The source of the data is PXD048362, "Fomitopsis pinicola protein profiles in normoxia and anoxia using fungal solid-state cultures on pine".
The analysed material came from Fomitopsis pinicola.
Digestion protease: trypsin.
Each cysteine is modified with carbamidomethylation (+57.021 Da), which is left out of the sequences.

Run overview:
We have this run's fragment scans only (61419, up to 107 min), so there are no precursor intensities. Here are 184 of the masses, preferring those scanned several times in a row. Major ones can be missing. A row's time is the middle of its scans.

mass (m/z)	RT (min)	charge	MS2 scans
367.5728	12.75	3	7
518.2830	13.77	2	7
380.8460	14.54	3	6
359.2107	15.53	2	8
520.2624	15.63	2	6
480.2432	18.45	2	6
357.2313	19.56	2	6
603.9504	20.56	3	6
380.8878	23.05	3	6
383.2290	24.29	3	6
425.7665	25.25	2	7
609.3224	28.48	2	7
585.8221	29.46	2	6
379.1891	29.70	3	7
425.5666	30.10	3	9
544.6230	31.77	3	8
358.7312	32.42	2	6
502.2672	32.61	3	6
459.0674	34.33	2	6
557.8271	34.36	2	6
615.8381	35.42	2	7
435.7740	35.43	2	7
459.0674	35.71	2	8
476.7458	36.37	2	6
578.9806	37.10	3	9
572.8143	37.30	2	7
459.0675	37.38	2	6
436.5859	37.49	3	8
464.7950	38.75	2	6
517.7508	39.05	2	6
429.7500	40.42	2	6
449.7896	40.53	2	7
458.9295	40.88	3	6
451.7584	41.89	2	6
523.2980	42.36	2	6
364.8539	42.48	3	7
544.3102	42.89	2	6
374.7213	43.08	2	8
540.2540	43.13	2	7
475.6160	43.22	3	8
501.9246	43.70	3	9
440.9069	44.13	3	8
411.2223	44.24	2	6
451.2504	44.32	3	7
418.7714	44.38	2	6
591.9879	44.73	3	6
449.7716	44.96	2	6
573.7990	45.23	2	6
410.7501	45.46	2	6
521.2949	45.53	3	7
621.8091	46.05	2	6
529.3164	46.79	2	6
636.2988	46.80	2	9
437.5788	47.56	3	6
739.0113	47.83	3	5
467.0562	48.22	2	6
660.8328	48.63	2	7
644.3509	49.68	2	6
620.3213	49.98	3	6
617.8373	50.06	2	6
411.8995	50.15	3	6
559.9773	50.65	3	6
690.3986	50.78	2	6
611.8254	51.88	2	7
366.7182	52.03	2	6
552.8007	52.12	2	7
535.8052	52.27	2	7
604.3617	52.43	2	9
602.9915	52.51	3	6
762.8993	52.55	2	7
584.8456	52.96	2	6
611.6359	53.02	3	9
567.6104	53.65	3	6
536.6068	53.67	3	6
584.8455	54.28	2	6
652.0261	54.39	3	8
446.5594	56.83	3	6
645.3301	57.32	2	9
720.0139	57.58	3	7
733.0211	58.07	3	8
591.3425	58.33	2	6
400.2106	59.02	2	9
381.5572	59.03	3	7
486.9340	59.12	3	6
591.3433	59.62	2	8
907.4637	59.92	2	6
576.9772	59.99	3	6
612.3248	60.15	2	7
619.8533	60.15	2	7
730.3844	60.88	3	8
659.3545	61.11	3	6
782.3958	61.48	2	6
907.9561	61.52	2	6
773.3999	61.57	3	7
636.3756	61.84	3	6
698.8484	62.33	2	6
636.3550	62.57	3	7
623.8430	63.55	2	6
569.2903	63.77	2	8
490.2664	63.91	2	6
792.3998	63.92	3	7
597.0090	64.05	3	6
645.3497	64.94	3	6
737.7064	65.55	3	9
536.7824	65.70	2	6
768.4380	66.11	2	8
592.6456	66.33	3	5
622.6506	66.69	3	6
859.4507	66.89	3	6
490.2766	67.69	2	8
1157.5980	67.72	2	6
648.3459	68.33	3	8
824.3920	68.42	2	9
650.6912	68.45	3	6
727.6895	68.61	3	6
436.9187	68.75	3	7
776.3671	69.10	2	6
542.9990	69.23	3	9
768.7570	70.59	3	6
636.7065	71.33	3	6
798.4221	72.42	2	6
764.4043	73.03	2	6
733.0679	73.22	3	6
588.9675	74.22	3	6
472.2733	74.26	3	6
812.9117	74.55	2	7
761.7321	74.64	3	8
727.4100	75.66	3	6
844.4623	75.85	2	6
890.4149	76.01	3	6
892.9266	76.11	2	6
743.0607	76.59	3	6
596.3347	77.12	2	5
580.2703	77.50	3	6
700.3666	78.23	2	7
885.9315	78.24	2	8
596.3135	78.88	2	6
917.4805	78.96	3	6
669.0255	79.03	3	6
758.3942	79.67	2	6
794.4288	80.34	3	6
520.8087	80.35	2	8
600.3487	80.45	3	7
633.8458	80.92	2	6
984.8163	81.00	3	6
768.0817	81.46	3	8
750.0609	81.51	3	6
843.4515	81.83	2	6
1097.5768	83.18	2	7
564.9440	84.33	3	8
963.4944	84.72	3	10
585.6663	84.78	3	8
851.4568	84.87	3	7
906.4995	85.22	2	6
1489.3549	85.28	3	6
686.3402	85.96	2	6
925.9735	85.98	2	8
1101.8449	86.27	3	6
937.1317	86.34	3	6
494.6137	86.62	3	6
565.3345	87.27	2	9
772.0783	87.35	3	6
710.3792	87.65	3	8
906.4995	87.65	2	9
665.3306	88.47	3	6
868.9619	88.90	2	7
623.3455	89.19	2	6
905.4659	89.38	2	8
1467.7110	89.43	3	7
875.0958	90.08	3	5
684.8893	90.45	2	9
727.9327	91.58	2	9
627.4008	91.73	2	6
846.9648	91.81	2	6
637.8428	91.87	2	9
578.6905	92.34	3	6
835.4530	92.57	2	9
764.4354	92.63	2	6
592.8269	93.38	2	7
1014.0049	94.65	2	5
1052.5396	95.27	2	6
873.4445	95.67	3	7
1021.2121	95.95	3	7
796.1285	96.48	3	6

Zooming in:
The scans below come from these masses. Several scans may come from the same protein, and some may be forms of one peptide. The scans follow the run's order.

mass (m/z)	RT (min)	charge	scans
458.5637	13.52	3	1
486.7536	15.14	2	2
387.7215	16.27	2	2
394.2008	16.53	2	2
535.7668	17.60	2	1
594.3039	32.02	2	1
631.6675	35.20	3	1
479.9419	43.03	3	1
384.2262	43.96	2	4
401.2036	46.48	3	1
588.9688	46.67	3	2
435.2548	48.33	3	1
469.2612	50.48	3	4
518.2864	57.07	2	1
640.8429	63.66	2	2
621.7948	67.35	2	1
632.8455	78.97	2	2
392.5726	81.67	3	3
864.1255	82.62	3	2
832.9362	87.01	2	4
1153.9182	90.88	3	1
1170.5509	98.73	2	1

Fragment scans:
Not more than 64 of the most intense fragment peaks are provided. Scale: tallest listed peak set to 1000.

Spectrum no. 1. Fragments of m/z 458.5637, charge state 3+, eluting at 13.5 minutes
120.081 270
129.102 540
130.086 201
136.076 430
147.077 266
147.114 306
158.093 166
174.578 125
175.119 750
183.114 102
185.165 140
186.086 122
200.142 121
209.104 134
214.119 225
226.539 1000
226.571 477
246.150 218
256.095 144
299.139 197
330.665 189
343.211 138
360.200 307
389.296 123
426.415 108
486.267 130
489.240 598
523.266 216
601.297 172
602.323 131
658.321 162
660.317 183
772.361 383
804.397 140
First choice: LRSEDGNLENAR - 0.50; or LRSEDGNIENAR - 0.50
Source protein: General substrate transporter (DAEQUDRAFT_441062, A0A165NCB8, Daedalea quercina)
Annotation (best match):
158.093: y1-NH3
175.119: y1
360.200: y3
486.267: b4
489.240: y4
601.297: b5
602.323: y5
658.321: b6
772.361: b7

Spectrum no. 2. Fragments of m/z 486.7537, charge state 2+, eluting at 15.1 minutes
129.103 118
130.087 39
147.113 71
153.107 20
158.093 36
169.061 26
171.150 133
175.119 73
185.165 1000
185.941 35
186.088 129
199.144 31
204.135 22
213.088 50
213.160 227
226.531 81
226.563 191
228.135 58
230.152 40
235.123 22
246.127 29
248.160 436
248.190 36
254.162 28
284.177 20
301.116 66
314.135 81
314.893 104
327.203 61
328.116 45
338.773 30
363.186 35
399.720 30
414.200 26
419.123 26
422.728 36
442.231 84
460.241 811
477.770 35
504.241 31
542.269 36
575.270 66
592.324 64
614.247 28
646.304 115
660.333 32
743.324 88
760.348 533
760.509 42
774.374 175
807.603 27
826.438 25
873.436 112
First choice: VINADPDTK - 0.99
Source protein: Alpha-1,4 glucan phosphorylase (FOMPIDRAFT_1124792, S8FLU7, Fomitopsis schrenkii)
Annotation:
129.103: y1-H2O
130.087: y1-NH3
147.113: y1
158.093: int. NA-CO
185.165: a2
186.088: int. NA
213.088: int. DP
213.160: b2
228.135: int. IN
230.152: y2-H2O
248.160: y2
301.116: int. NAD
314.135: int. PDT
327.203: b3
328.116: int. DPD
363.186: y3
414.200: int. INAD
442.231: y4-H2O
460.241: y4
575.270: y5
646.304: y6
743.324: y7-NH3
760.348: y7
873.436: y8

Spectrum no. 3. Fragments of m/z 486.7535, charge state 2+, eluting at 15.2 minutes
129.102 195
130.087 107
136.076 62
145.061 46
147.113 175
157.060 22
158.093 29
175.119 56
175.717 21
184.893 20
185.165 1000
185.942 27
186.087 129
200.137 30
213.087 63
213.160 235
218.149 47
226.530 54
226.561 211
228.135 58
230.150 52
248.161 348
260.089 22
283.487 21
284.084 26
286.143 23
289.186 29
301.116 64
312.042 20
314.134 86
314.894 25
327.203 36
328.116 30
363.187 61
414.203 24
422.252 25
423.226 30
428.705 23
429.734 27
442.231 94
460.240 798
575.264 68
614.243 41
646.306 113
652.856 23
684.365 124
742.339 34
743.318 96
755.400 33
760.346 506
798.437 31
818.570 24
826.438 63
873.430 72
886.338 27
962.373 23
Same precursor as scan 2 and at about the same time. The peaks in common include scan 2's y1, y2, y3, y4, y5, y6, y7 and y8.
First choice: VINADPDTK - 0.99
Source protein: Alpha-1,4 glucan phosphorylase (FOMPIDRAFT_1124792, S8FLU7, Fomitopsis schrenkii)
Annotation:
129.102: y1-H2O
130.087: y1-NH3
147.113: y1
158.093: int. NA-CO
185.165: a2
186.087: int. NA
213.087: int. DP
213.160: b2
228.135: int. IN
230.150: y2-H2O
248.161: y2
301.116: int. NAD
314.134: int. PDT
327.203: b3
328.116: int. DPD
363.187: y3
428.705: y8-NH3^2+
442.231: y4-H2O
460.240: y4
575.264: y5
646.306: y6
742.339: y7-H2O
743.318: y7-NH3
760.346: y7
873.430: y8

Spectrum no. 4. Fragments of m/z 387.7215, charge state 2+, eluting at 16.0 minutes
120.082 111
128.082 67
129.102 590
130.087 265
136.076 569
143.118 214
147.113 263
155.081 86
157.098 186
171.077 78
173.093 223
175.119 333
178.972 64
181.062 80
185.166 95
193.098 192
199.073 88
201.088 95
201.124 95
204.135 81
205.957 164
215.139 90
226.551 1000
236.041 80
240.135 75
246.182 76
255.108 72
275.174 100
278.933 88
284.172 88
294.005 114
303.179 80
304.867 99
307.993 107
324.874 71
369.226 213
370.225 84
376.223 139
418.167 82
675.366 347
First choice: VGELTAGK - 0.99
Source protein: Carbohydrate kinase PfkB domain-containing protein (FOMPIDRAFT_1040193, S8FRJ3, Fomitopsis schrenkii)
Annotation:
129.102: a2
130.087: y1-NH3
147.113: y1
157.098: b2
204.135: y2
275.174: y3
376.223: y4
675.366: y7

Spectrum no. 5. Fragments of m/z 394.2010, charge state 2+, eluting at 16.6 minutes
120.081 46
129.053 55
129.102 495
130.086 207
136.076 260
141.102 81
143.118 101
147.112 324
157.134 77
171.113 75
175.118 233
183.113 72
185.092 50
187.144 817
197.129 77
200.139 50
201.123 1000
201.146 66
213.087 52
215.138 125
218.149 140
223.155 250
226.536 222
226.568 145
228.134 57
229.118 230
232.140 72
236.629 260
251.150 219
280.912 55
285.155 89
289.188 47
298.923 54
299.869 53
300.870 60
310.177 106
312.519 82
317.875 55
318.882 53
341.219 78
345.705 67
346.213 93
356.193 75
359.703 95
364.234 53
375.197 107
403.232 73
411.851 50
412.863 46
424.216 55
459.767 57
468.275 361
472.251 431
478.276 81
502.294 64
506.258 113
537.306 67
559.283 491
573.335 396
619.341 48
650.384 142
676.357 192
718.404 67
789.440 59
First choice: DLSPAER - 0.30
Source protein: Alpha-1,4 glucan phosphorylase (FOMPIDRAFT_1124792, S8FLU7, Fomitopsis schrenkii), if the peptide is right
Annotation:
175.118: y1
201.123: a2
229.118: b2
236.629: y4^2+
375.197: y3
472.251: y4
559.283: y5

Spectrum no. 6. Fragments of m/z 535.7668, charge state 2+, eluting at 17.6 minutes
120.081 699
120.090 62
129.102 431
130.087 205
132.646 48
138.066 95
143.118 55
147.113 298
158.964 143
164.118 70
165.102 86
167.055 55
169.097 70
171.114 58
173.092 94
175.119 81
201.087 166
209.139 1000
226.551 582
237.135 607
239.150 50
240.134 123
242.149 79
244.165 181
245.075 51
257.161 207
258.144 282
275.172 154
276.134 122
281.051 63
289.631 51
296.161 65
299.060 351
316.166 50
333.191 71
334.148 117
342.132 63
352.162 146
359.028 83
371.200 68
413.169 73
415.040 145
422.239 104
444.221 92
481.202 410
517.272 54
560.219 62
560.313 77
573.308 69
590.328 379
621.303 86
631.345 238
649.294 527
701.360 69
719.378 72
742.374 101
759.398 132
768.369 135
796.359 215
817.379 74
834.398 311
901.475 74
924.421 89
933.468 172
First choice: HVDEPAFQK - 0.99
Source protein: Alpha-1,4 glucan phosphorylase (FOMPIDRAFT_1124792, S8FLU7, Fomitopsis schrenkii)
Annotation:
120.081: Imm-F
129.102: y1-H2O
130.087: y1-NH3
147.113: y1
169.097: int. PA
209.139: a2
237.135: b2
245.075: int. DE
257.161: y2-H2O
258.144: y2-NH3
275.172: y2
276.134: int. FQ
289.631: b5^2+
316.166: int. PAF
334.148: b3-H2O
342.132: int. DEP
352.162: b3
413.169: int. DEPA
422.239: y3
444.221: int. PAFQ
481.202: b4
573.308: y5-NH3
590.328: y5
621.303: a6
649.294: b6
701.360: y6-H2O
719.378: y6
768.369: a7
796.359: b7
817.379: y7-NH3
834.398: y7
924.421: b8
933.468: y8

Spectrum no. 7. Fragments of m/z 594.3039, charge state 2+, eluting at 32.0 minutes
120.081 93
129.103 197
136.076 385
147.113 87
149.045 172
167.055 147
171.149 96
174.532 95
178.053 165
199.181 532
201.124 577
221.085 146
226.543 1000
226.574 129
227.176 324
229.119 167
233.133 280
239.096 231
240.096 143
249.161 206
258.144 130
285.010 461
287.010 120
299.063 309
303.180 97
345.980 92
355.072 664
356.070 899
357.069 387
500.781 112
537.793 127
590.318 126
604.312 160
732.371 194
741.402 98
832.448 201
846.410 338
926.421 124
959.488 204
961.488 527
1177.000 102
First choice: DILNQTAEQR - 0.99
Source protein: MoaB/Mog domain-containing protein (FOMPIDRAFT_1025409, S8FD29, Fomitopsis schrenkii)
Annotation:
201.124: a2
229.119: b2
303.180: y2
604.312: y5
732.371: y6
846.410: y7
959.488: y8

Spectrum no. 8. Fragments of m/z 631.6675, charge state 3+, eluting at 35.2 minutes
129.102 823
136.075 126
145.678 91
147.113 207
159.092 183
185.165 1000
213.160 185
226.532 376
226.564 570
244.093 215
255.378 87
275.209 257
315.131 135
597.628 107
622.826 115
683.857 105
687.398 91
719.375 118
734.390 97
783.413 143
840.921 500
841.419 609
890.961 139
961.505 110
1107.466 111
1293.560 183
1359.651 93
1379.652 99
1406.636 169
First choice: LVDQAYQDRTEWIKK - 0.90
Source protein: Alpha-1,4 glucan phosphorylase (FOMPIDRAFT_1124792, S8FLU7, Fomitopsis schrenkii)
Annotation:
129.102: y1-H2O
136.075: Imm-Y
147.113: y1
159.092: Imm-W
185.165: a2
213.160: b2
244.093: int. DQ
275.209: y2
315.131: int. DQA
683.857: y10^2+
719.375: y11^2+
783.413: y12^2+
840.921: y13^2+
841.419: y13^2+ isotope

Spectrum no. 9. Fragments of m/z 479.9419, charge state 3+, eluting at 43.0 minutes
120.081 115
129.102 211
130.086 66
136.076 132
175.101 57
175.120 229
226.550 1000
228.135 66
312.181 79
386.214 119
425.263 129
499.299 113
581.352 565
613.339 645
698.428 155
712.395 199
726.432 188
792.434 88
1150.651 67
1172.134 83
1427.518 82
First choice: RQTLNIMGVIHR - 0.99
Source protein: Alpha-1,4 glucan phosphorylase (FOMPIDRAFT_1124792, S8FLU7, Fomitopsis schrenkii)
Annotation:
175.120: y1
228.135: int. LN
312.181: y2
386.214: b3
425.263: y3
499.299: b4
581.352: y5
613.339: b5
698.428: a6
712.395: y6
726.432: b6

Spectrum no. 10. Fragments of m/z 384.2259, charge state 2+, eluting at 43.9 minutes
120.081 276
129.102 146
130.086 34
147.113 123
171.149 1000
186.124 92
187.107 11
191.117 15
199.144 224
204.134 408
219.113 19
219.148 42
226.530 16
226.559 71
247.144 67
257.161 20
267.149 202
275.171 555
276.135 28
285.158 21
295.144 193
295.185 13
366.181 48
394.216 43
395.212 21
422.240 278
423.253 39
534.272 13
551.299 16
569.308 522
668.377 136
First choice: VVFFAGK - 0.99
Source protein: Alpha-1,4 glucan phosphorylase (FOMPIDRAFT_1124792, S8FLU7, Fomitopsis schrenkii)
Annotation:
120.081: Imm-F
129.102: y1-H2O
130.086: y1-NH3
147.113: y1
171.149: a2
186.124: y2-H2O
187.107: y2-NH3
191.117: int. FA-CO
199.144: b2
204.134: y2
219.113: int. FA
219.148: int. VF-CO
247.144: int. VF
257.161: y3-H2O
267.149: int. FF-CO
275.171: y3
276.135: int. FAG
285.158: y5^2+
295.144: int. FF
366.181: int. FFA
422.240: y4
569.308: y5
668.377: y6

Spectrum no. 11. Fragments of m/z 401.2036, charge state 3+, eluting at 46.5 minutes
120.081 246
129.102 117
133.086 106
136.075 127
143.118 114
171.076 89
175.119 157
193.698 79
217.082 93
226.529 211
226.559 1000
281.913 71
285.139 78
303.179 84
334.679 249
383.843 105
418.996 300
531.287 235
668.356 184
First choice: TDGLFHLDGAR - 0.99
Source protein: Carbohydrate kinase PfkB domain-containing protein (FOMPIDRAFT_1040193, S8FRJ3, Fomitopsis schrenkii)
Annotation:
120.081: Imm-F
175.119: y1
217.082: b2
303.179: y3
334.679: y6^2+
531.287: y5
668.356: y6

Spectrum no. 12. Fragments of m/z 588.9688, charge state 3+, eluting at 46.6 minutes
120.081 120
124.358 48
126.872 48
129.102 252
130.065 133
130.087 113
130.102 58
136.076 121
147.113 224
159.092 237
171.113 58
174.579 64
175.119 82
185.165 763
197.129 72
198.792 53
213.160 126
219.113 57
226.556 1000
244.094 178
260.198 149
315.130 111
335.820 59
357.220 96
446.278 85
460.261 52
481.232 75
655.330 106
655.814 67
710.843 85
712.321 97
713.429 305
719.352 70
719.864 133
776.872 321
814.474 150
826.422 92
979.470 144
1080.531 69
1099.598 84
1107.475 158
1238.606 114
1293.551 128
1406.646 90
Relative to scan 8, this peptide measures about 128.10 Da lighter. Recurring here: scan 8's b2 and y1. Moved by the same mass, divided by the ion's charge: scan 8's y11^2+ to 655.330 (y10^2+ here), y12^2+ to 719.352 (y11^2+ here), y13^2+ to 776.872 (y12^2+ here).
First choice: LVDQAYQDRTEWIK - 0.99
Source protein: Alpha-1,4 glucan phosphorylase (FOMPIDRAFT_1124792, S8FLU7, Fomitopsis schrenkii)
Annotation:
129.102: y1-H2O
130.087: y1-NH3
136.076: Imm-Y
147.113: y1
159.092: Imm-W
185.165: a2
213.160: b2
260.198: y2
315.130: int. DQA
446.278: y3
655.330: y10^2+
710.843: y11-NH3^2+
719.352: y11^2+
776.872: y12^2+
826.422: y13^2+
1238.606: y9

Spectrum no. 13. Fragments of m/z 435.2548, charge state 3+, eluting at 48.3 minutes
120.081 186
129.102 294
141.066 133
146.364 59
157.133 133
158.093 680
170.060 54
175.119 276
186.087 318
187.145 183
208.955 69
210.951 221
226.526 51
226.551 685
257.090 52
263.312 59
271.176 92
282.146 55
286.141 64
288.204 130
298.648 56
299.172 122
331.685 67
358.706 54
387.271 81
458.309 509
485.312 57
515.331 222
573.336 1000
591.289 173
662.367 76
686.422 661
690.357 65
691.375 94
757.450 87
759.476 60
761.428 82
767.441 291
First choice: GTRFEVVQVLR - 0.99
Source protein: DnaJ-domain-containing protein (DAEQUDRAFT_729164, A0A165NSK7, Daedalea quercina)
Annotation:
120.081: Imm-F
141.066: b2-H2O
158.093: b3^2+
175.119: y1
271.176: y2-NH3
288.204: y2
387.271: y3
515.331: y4
591.289: b5
662.367: a6
690.357: b6
Likely also present: NAIDGLIR/2 at m/z 436.25, with b2 186.087, b3 299.172, y4 458.309, y5 573.336, y6 686.422

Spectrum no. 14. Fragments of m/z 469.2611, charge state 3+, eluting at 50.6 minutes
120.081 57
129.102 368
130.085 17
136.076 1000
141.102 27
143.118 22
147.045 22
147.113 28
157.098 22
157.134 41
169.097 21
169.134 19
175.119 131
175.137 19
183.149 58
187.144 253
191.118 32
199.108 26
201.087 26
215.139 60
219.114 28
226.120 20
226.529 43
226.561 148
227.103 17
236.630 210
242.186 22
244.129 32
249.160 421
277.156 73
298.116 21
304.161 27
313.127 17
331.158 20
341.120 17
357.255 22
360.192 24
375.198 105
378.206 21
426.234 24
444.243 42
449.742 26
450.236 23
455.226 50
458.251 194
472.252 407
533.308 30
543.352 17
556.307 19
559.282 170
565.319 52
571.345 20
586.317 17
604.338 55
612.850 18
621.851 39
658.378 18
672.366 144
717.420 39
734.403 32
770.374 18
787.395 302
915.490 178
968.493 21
First choice: YLTIKDLSPAER - 0.99
Source protein: Alpha-1,4 glucan phosphorylase (FOMPIDRAFT_1124792, S8FLU7, Fomitopsis schrenkii)
Annotation:
136.076: Imm-Y
141.102: int. PA-CO
169.097: int. PA
175.119: y1
187.144: int. LT-CO
201.087: int. AE
215.139: int. LT
236.630: y4^2+
242.186: int. IK
244.129: int. KD
249.160: a2
277.156: b2
304.161: y2
360.192: b3-H2O
375.198: y3
378.206: b3
444.243: int. KDLS
449.742: y8-NH3^2+
455.226: y4-NH3
458.251: y8^2+
472.252: y4
556.307: y10-H2O^2+
559.282: y5
565.319: y10^2+
612.850: y11-H2O^2+
621.851: y11^2+
672.366: y6
734.403: b6
770.374: y7-NH3
787.395: y7
915.490: y8

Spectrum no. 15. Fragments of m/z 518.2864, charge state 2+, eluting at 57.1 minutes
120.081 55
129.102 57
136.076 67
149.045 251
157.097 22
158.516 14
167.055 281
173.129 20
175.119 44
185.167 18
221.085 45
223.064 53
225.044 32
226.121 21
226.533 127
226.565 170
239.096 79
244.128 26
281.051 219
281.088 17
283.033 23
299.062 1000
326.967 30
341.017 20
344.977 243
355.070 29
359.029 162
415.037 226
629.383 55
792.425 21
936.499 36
First choice: VGSYPLLMR - 0.90
Source protein: MoaB/Mog domain-containing protein (FOMPIDRAFT_1025409, S8FD29, Fomitopsis schrenkii)
Annotation:
129.102: a2
136.076: Imm-Y
157.097: b2
175.119: y1
226.121: b3-H2O
244.128: b3
629.383: y5
936.499: y8

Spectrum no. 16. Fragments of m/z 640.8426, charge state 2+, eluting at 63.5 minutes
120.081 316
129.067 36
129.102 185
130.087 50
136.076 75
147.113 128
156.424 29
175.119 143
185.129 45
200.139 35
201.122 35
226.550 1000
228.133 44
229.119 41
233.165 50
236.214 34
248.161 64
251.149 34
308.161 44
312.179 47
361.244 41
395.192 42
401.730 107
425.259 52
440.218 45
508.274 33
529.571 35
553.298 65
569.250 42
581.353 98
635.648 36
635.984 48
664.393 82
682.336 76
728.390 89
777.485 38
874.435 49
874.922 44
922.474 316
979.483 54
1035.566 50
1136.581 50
Against scan 9, the neutral mass is about 157.13 Da lighter. The peaks in common include scan 9's y1, y2, y3 and y5.
First choice: [Gln->pyro-Glu]-QTLNIM[Oxidation]GVIHR - 0.99
Source protein: Alpha-1,4 glucan phosphorylase (FOMPIDRAFT_1124792, S8FLU7, Fomitopsis schrenkii)
Annotation:
175.119: y1
308.161: b3-H2O
312.179: y2
425.259: y3
440.218: b4
553.298: b5
581.353: y5
664.393: y6-CH4SO
728.390: y6

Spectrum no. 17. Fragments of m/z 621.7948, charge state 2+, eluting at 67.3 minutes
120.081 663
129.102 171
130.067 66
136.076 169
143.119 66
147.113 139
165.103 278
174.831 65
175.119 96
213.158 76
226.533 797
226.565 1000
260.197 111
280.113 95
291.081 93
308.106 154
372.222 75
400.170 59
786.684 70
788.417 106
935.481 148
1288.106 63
First choice: FCFENGIDLK - 0.90
Source protein: MoaB/Mog domain-containing protein (FOMPIDRAFT_1025409, S8FD29, Fomitopsis schrenkii)
Annotation:
120.081: Imm-F
129.102: y1-H2O
147.113: y1
260.197: y2
280.113: a2
308.106: b2
788.417: y7
935.481: y8

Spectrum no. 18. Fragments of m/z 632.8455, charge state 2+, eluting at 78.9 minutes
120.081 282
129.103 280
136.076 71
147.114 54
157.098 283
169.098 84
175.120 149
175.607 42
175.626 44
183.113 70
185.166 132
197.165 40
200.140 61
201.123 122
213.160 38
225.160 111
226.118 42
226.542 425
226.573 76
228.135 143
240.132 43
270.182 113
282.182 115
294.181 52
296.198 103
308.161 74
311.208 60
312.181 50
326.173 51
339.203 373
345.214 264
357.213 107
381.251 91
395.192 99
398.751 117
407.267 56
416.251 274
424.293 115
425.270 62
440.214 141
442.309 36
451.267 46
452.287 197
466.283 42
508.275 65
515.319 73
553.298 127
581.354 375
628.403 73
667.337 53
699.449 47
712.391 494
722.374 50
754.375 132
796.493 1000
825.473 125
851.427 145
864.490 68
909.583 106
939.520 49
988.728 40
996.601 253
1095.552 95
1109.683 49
Against scan 16, this peptide measures about 15.99 Da lighter. Shared peaks include that scan's b4, b5, y1, y2, y3 and y5. Moved by the same mass: that scan's y6 to 712.391.
First choice: [Gln->pyro-Glu]-QTLNIMGVIHR - 0.99
Source protein: Alpha-1,4 glucan phosphorylase (FOMPIDRAFT_1124792, S8FLU7, Fomitopsis schrenkii)
Annotation:
175.120: y1
308.161: b3-H2O
312.181: y2
326.173: b3
425.270: y3
440.214: b4
553.298: b5
581.354: y5
712.391: y6
825.473: y7
939.520: y8
Likely also present: GVLSLPALVAPTK/2 at m/z 633.39, with y1 147.114, b2 157.098, b3 270.182, y3 345.214, b4 357.213, y4 416.251, y5 515.319, y6 628.403, y8 796.493, y9 909.583

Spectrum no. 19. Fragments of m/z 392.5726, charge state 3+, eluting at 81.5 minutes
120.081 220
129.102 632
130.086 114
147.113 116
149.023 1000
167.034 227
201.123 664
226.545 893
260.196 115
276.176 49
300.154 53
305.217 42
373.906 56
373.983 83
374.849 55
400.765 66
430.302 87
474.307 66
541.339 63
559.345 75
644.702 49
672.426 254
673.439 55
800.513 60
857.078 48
First choice: DLFKLEGLLK - 0.99
Source protein: Alpha-1,4 glucan phosphorylase (FOMPIDRAFT_1124792, S8FLU7, Fomitopsis schrenkii)
Annotation:
120.081: Imm-F
129.102: y1-H2O
130.086: y1-NH3
147.113: y1
201.123: a2
260.196: y2
300.154: int. LEG
400.765: y7^2+
430.302: y4
541.339: y5-H2O
559.345: y5
672.426: y6

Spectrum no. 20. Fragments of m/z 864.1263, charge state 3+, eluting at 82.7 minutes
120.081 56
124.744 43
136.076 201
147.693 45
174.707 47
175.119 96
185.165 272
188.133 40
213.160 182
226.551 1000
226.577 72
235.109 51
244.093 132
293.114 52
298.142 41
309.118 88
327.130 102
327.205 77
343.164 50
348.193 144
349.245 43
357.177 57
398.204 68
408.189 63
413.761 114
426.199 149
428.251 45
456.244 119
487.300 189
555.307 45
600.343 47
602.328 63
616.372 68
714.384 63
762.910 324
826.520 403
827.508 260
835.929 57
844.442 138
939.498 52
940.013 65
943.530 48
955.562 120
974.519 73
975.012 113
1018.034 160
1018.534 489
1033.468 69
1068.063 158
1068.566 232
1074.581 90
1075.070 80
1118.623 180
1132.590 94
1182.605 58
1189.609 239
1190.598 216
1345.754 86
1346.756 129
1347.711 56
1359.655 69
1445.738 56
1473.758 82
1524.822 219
First choice: VLNEVSAGRFGDGGIYEPLLNTIR - 0.99
Source protein: Alpha-1,4 glucan phosphorylase (FOMPIDRAFT_1124792, S8FLU7, Fomitopsis schrenkii)
Annotation:
120.081: Imm-F
136.076: Imm-Y
175.119: y1
185.165: a2
213.160: b2
327.205: b3
343.164: int. NEV
357.177: int. LNE
413.761: y7^2+
428.251: a4
456.244: b4
555.307: b5
616.372: y5
826.520: y7
939.498: y17^2+
955.562: y8
975.012: y18^2+
1018.534: y19^2+
1068.063: y20^2+
1068.566: y20^2+ isotope
1118.623: y9
1132.590: y21^2+
1189.609: y22^2+
1345.754: y12
1346.756: y12 isotope
1359.655: b14

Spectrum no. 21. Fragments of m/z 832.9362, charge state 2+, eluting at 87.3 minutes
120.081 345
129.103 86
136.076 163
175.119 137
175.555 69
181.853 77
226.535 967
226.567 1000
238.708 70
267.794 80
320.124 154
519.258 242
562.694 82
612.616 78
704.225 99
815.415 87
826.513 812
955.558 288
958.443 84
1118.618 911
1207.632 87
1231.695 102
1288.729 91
Against scan 20, this peptide measures about 925.50 Da lighter. Recurring here: scan 20's y1, y7, y8 and y9.
First choice: FGDGGIYEPLLNTIR - 0.99
Source protein: Alpha-1,4 glucan phosphorylase (FOMPIDRAFT_1124792, S8FLU7, Fomitopsis schrenkii)
Annotation:
120.081: Imm-F
136.076: Imm-Y
175.119: y1
320.124: b3
826.513: y7
955.558: y8
1118.618: y9
1231.695: y10
1288.729: y11

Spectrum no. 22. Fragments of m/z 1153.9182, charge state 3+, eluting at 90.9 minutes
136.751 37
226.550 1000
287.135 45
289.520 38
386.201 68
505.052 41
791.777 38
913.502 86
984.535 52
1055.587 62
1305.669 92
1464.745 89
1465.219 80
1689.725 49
First choice: ATNVFPAIGASLDHTDSASSVISYAAPNTLELAR - 0.60
Source protein: Carbohydrate kinase PfkB domain-containing protein (FOMPIDRAFT_1040193, S8FRJ3, Fomitopsis schrenkii), if the peptide is right
Annotation:
287.135: b3
386.201: b4
913.502: y8
984.535: y9
1055.587: y10
1305.669: y12

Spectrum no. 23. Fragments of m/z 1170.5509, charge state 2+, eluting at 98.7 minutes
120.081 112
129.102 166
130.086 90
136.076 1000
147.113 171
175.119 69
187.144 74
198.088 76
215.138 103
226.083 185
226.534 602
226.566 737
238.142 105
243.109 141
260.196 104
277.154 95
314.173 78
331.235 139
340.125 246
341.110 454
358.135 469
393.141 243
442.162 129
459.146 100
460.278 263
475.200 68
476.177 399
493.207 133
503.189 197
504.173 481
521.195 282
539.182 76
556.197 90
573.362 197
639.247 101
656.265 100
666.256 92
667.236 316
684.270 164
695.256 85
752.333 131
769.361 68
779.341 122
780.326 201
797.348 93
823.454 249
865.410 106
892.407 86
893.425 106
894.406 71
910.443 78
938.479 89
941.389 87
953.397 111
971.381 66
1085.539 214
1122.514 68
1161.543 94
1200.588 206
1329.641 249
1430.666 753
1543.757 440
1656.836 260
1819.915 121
First choice: QNDYYLLTEDFDSYIEALK - 0.99
Source protein: Alpha-1,4 glucan phosphorylase (FOMPIDRAFT_1124792, S8FLU7, Fomitopsis schrenkii)
Annotation:
120.081: Imm-F
129.102: y1-H2O
130.086: y1-NH3
136.076: Imm-Y
147.113: y1
187.144: int. LT-CO
215.138: int. LT
226.083: b2-NH3
243.109: b2
260.196: y2
277.154: int. YL
314.173: int. IEA
331.235: y3
340.125: b3-H2O
341.110: b3-NH3
358.135: b3
393.141: int. NDY
442.162: int. DYY
460.278: y4
493.207: a4
503.189: b4-H2O
504.173: b4-NH3
521.195: b4
573.362: y5
656.265: a5
666.256: b5-H2O
667.236: b5-NH3
684.270: b5
779.341: b6-H2O
780.326: b6-NH3
797.348: b6
823.454: y7
892.407: b7-H2O
910.443: b7
938.479: y8
1085.539: y9
1122.514: b9-H2O
1161.543: parent-H2O^2+
1200.588: y10
1329.641: y11
1430.666: y12
1543.757: y13
1656.836: y14
1819.915: y15

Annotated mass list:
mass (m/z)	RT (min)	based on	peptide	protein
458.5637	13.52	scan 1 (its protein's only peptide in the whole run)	LRSEDGNLENAR (I or L uncertain)	General substrate transporter (A0A165NCB8) (rests on one peptide)
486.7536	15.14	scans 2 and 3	VINADPDTK	Alpha-1,4 glucan phosphorylase (S8FLU7)
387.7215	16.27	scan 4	VGELTAGK	Carbohydrate kinase PfkB domain-containing protein (S8FRJ3)
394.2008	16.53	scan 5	DLSPAER (only a guess)	Alpha-1,4 glucan phosphorylase (S8FLU7), if the peptide is right
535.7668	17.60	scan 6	HVDEPAFQK	Alpha-1,4 glucan phosphorylase (S8FLU7)
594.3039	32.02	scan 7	DILNQTAEQR	MoaB/Mog domain-containing protein (S8FD29)
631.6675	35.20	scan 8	LVDQAYQDRTEWIKK	Alpha-1,4 glucan phosphorylase (S8FLU7)
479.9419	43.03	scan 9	RQTLNIMGVIHR	Alpha-1,4 glucan phosphorylase (S8FLU7)
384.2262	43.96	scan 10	VVFFAGK	Alpha-1,4 glucan phosphorylase (S8FLU7)
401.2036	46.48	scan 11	TDGLFHLDGAR	Carbohydrate kinase PfkB domain-containing protein (S8FRJ3)
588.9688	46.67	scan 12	LVDQAYQDRTEWIK	Alpha-1,4 glucan phosphorylase (S8FLU7)
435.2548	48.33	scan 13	GTRFEVVQVLR	DnaJ-domain-containing protein (A0A165NSK7)
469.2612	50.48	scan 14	YLTIKDLSPAER	Alpha-1,4 glucan phosphorylase (S8FLU7)
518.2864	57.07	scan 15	VGSYPLLMR	MoaB/Mog domain-containing protein (S8FD29)
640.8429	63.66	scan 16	[Gln->pyro-Glu]-QTLNIM[Oxidation]GVIHR	Alpha-1,4 glucan phosphorylase (S8FLU7)
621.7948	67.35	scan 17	FCFENGIDLK	MoaB/Mog domain-containing protein (S8FD29)
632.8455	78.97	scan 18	[Gln->pyro-Glu]-QTLNIMGVIHR	Alpha-1,4 glucan phosphorylase (S8FLU7)
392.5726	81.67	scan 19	DLFKLEGLLK	Alpha-1,4 glucan phosphorylase (S8FLU7)
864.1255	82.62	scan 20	VLNEVSAGRFGDGGIYEPLLNTIR	Alpha-1,4 glucan phosphorylase (S8FLU7)
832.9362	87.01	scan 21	FGDGGIYEPLLNTIR	Alpha-1,4 glucan phosphorylase (S8FLU7)
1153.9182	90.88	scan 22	ATNVFPAIGASLDHTDSASSVISYAAPNTLELAR (uncertain)	Carbohydrate kinase PfkB domain-containing protein (S8FRJ3), if the peptide is right
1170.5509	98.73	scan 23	QNDYYLLTEDFDSYIEALK	Alpha-1,4 glucan phosphorylase (S8FLU7)

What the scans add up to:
- Scans 2, 3, 6, 8, 9, 10, 12, 14, 16, 18, 19, 20, 21 and 23: 12 peptides of Alpha-1,4 glucan phosphorylase (FOMPIDRAFT_1124792, S8FLU7, Fomitopsis schrenkii). These scans cover residues 549-567, 610-633, 640-646, 667-675 and 780-837 of its 870 residues. Scan 5 may belong here too.
- Scans 4 and 11: 2 peptides of Carbohydrate kinase PfkB domain-containing protein (FOMPIDRAFT_1040193, S8FRJ3, Fomitopsis schrenkii). These scans cover residues 308-315 and 473-483 of its 801 residues. Scan 22 may belong here too.
- Scans 7, 15 and 17: 3 peptides of MoaB/Mog domain-containing protein (FOMPIDRAFT_1025409, S8FD29, Fomitopsis schrenkii). These scans cover residues 78-87, 158-167 and 262-270 of its 312 residues.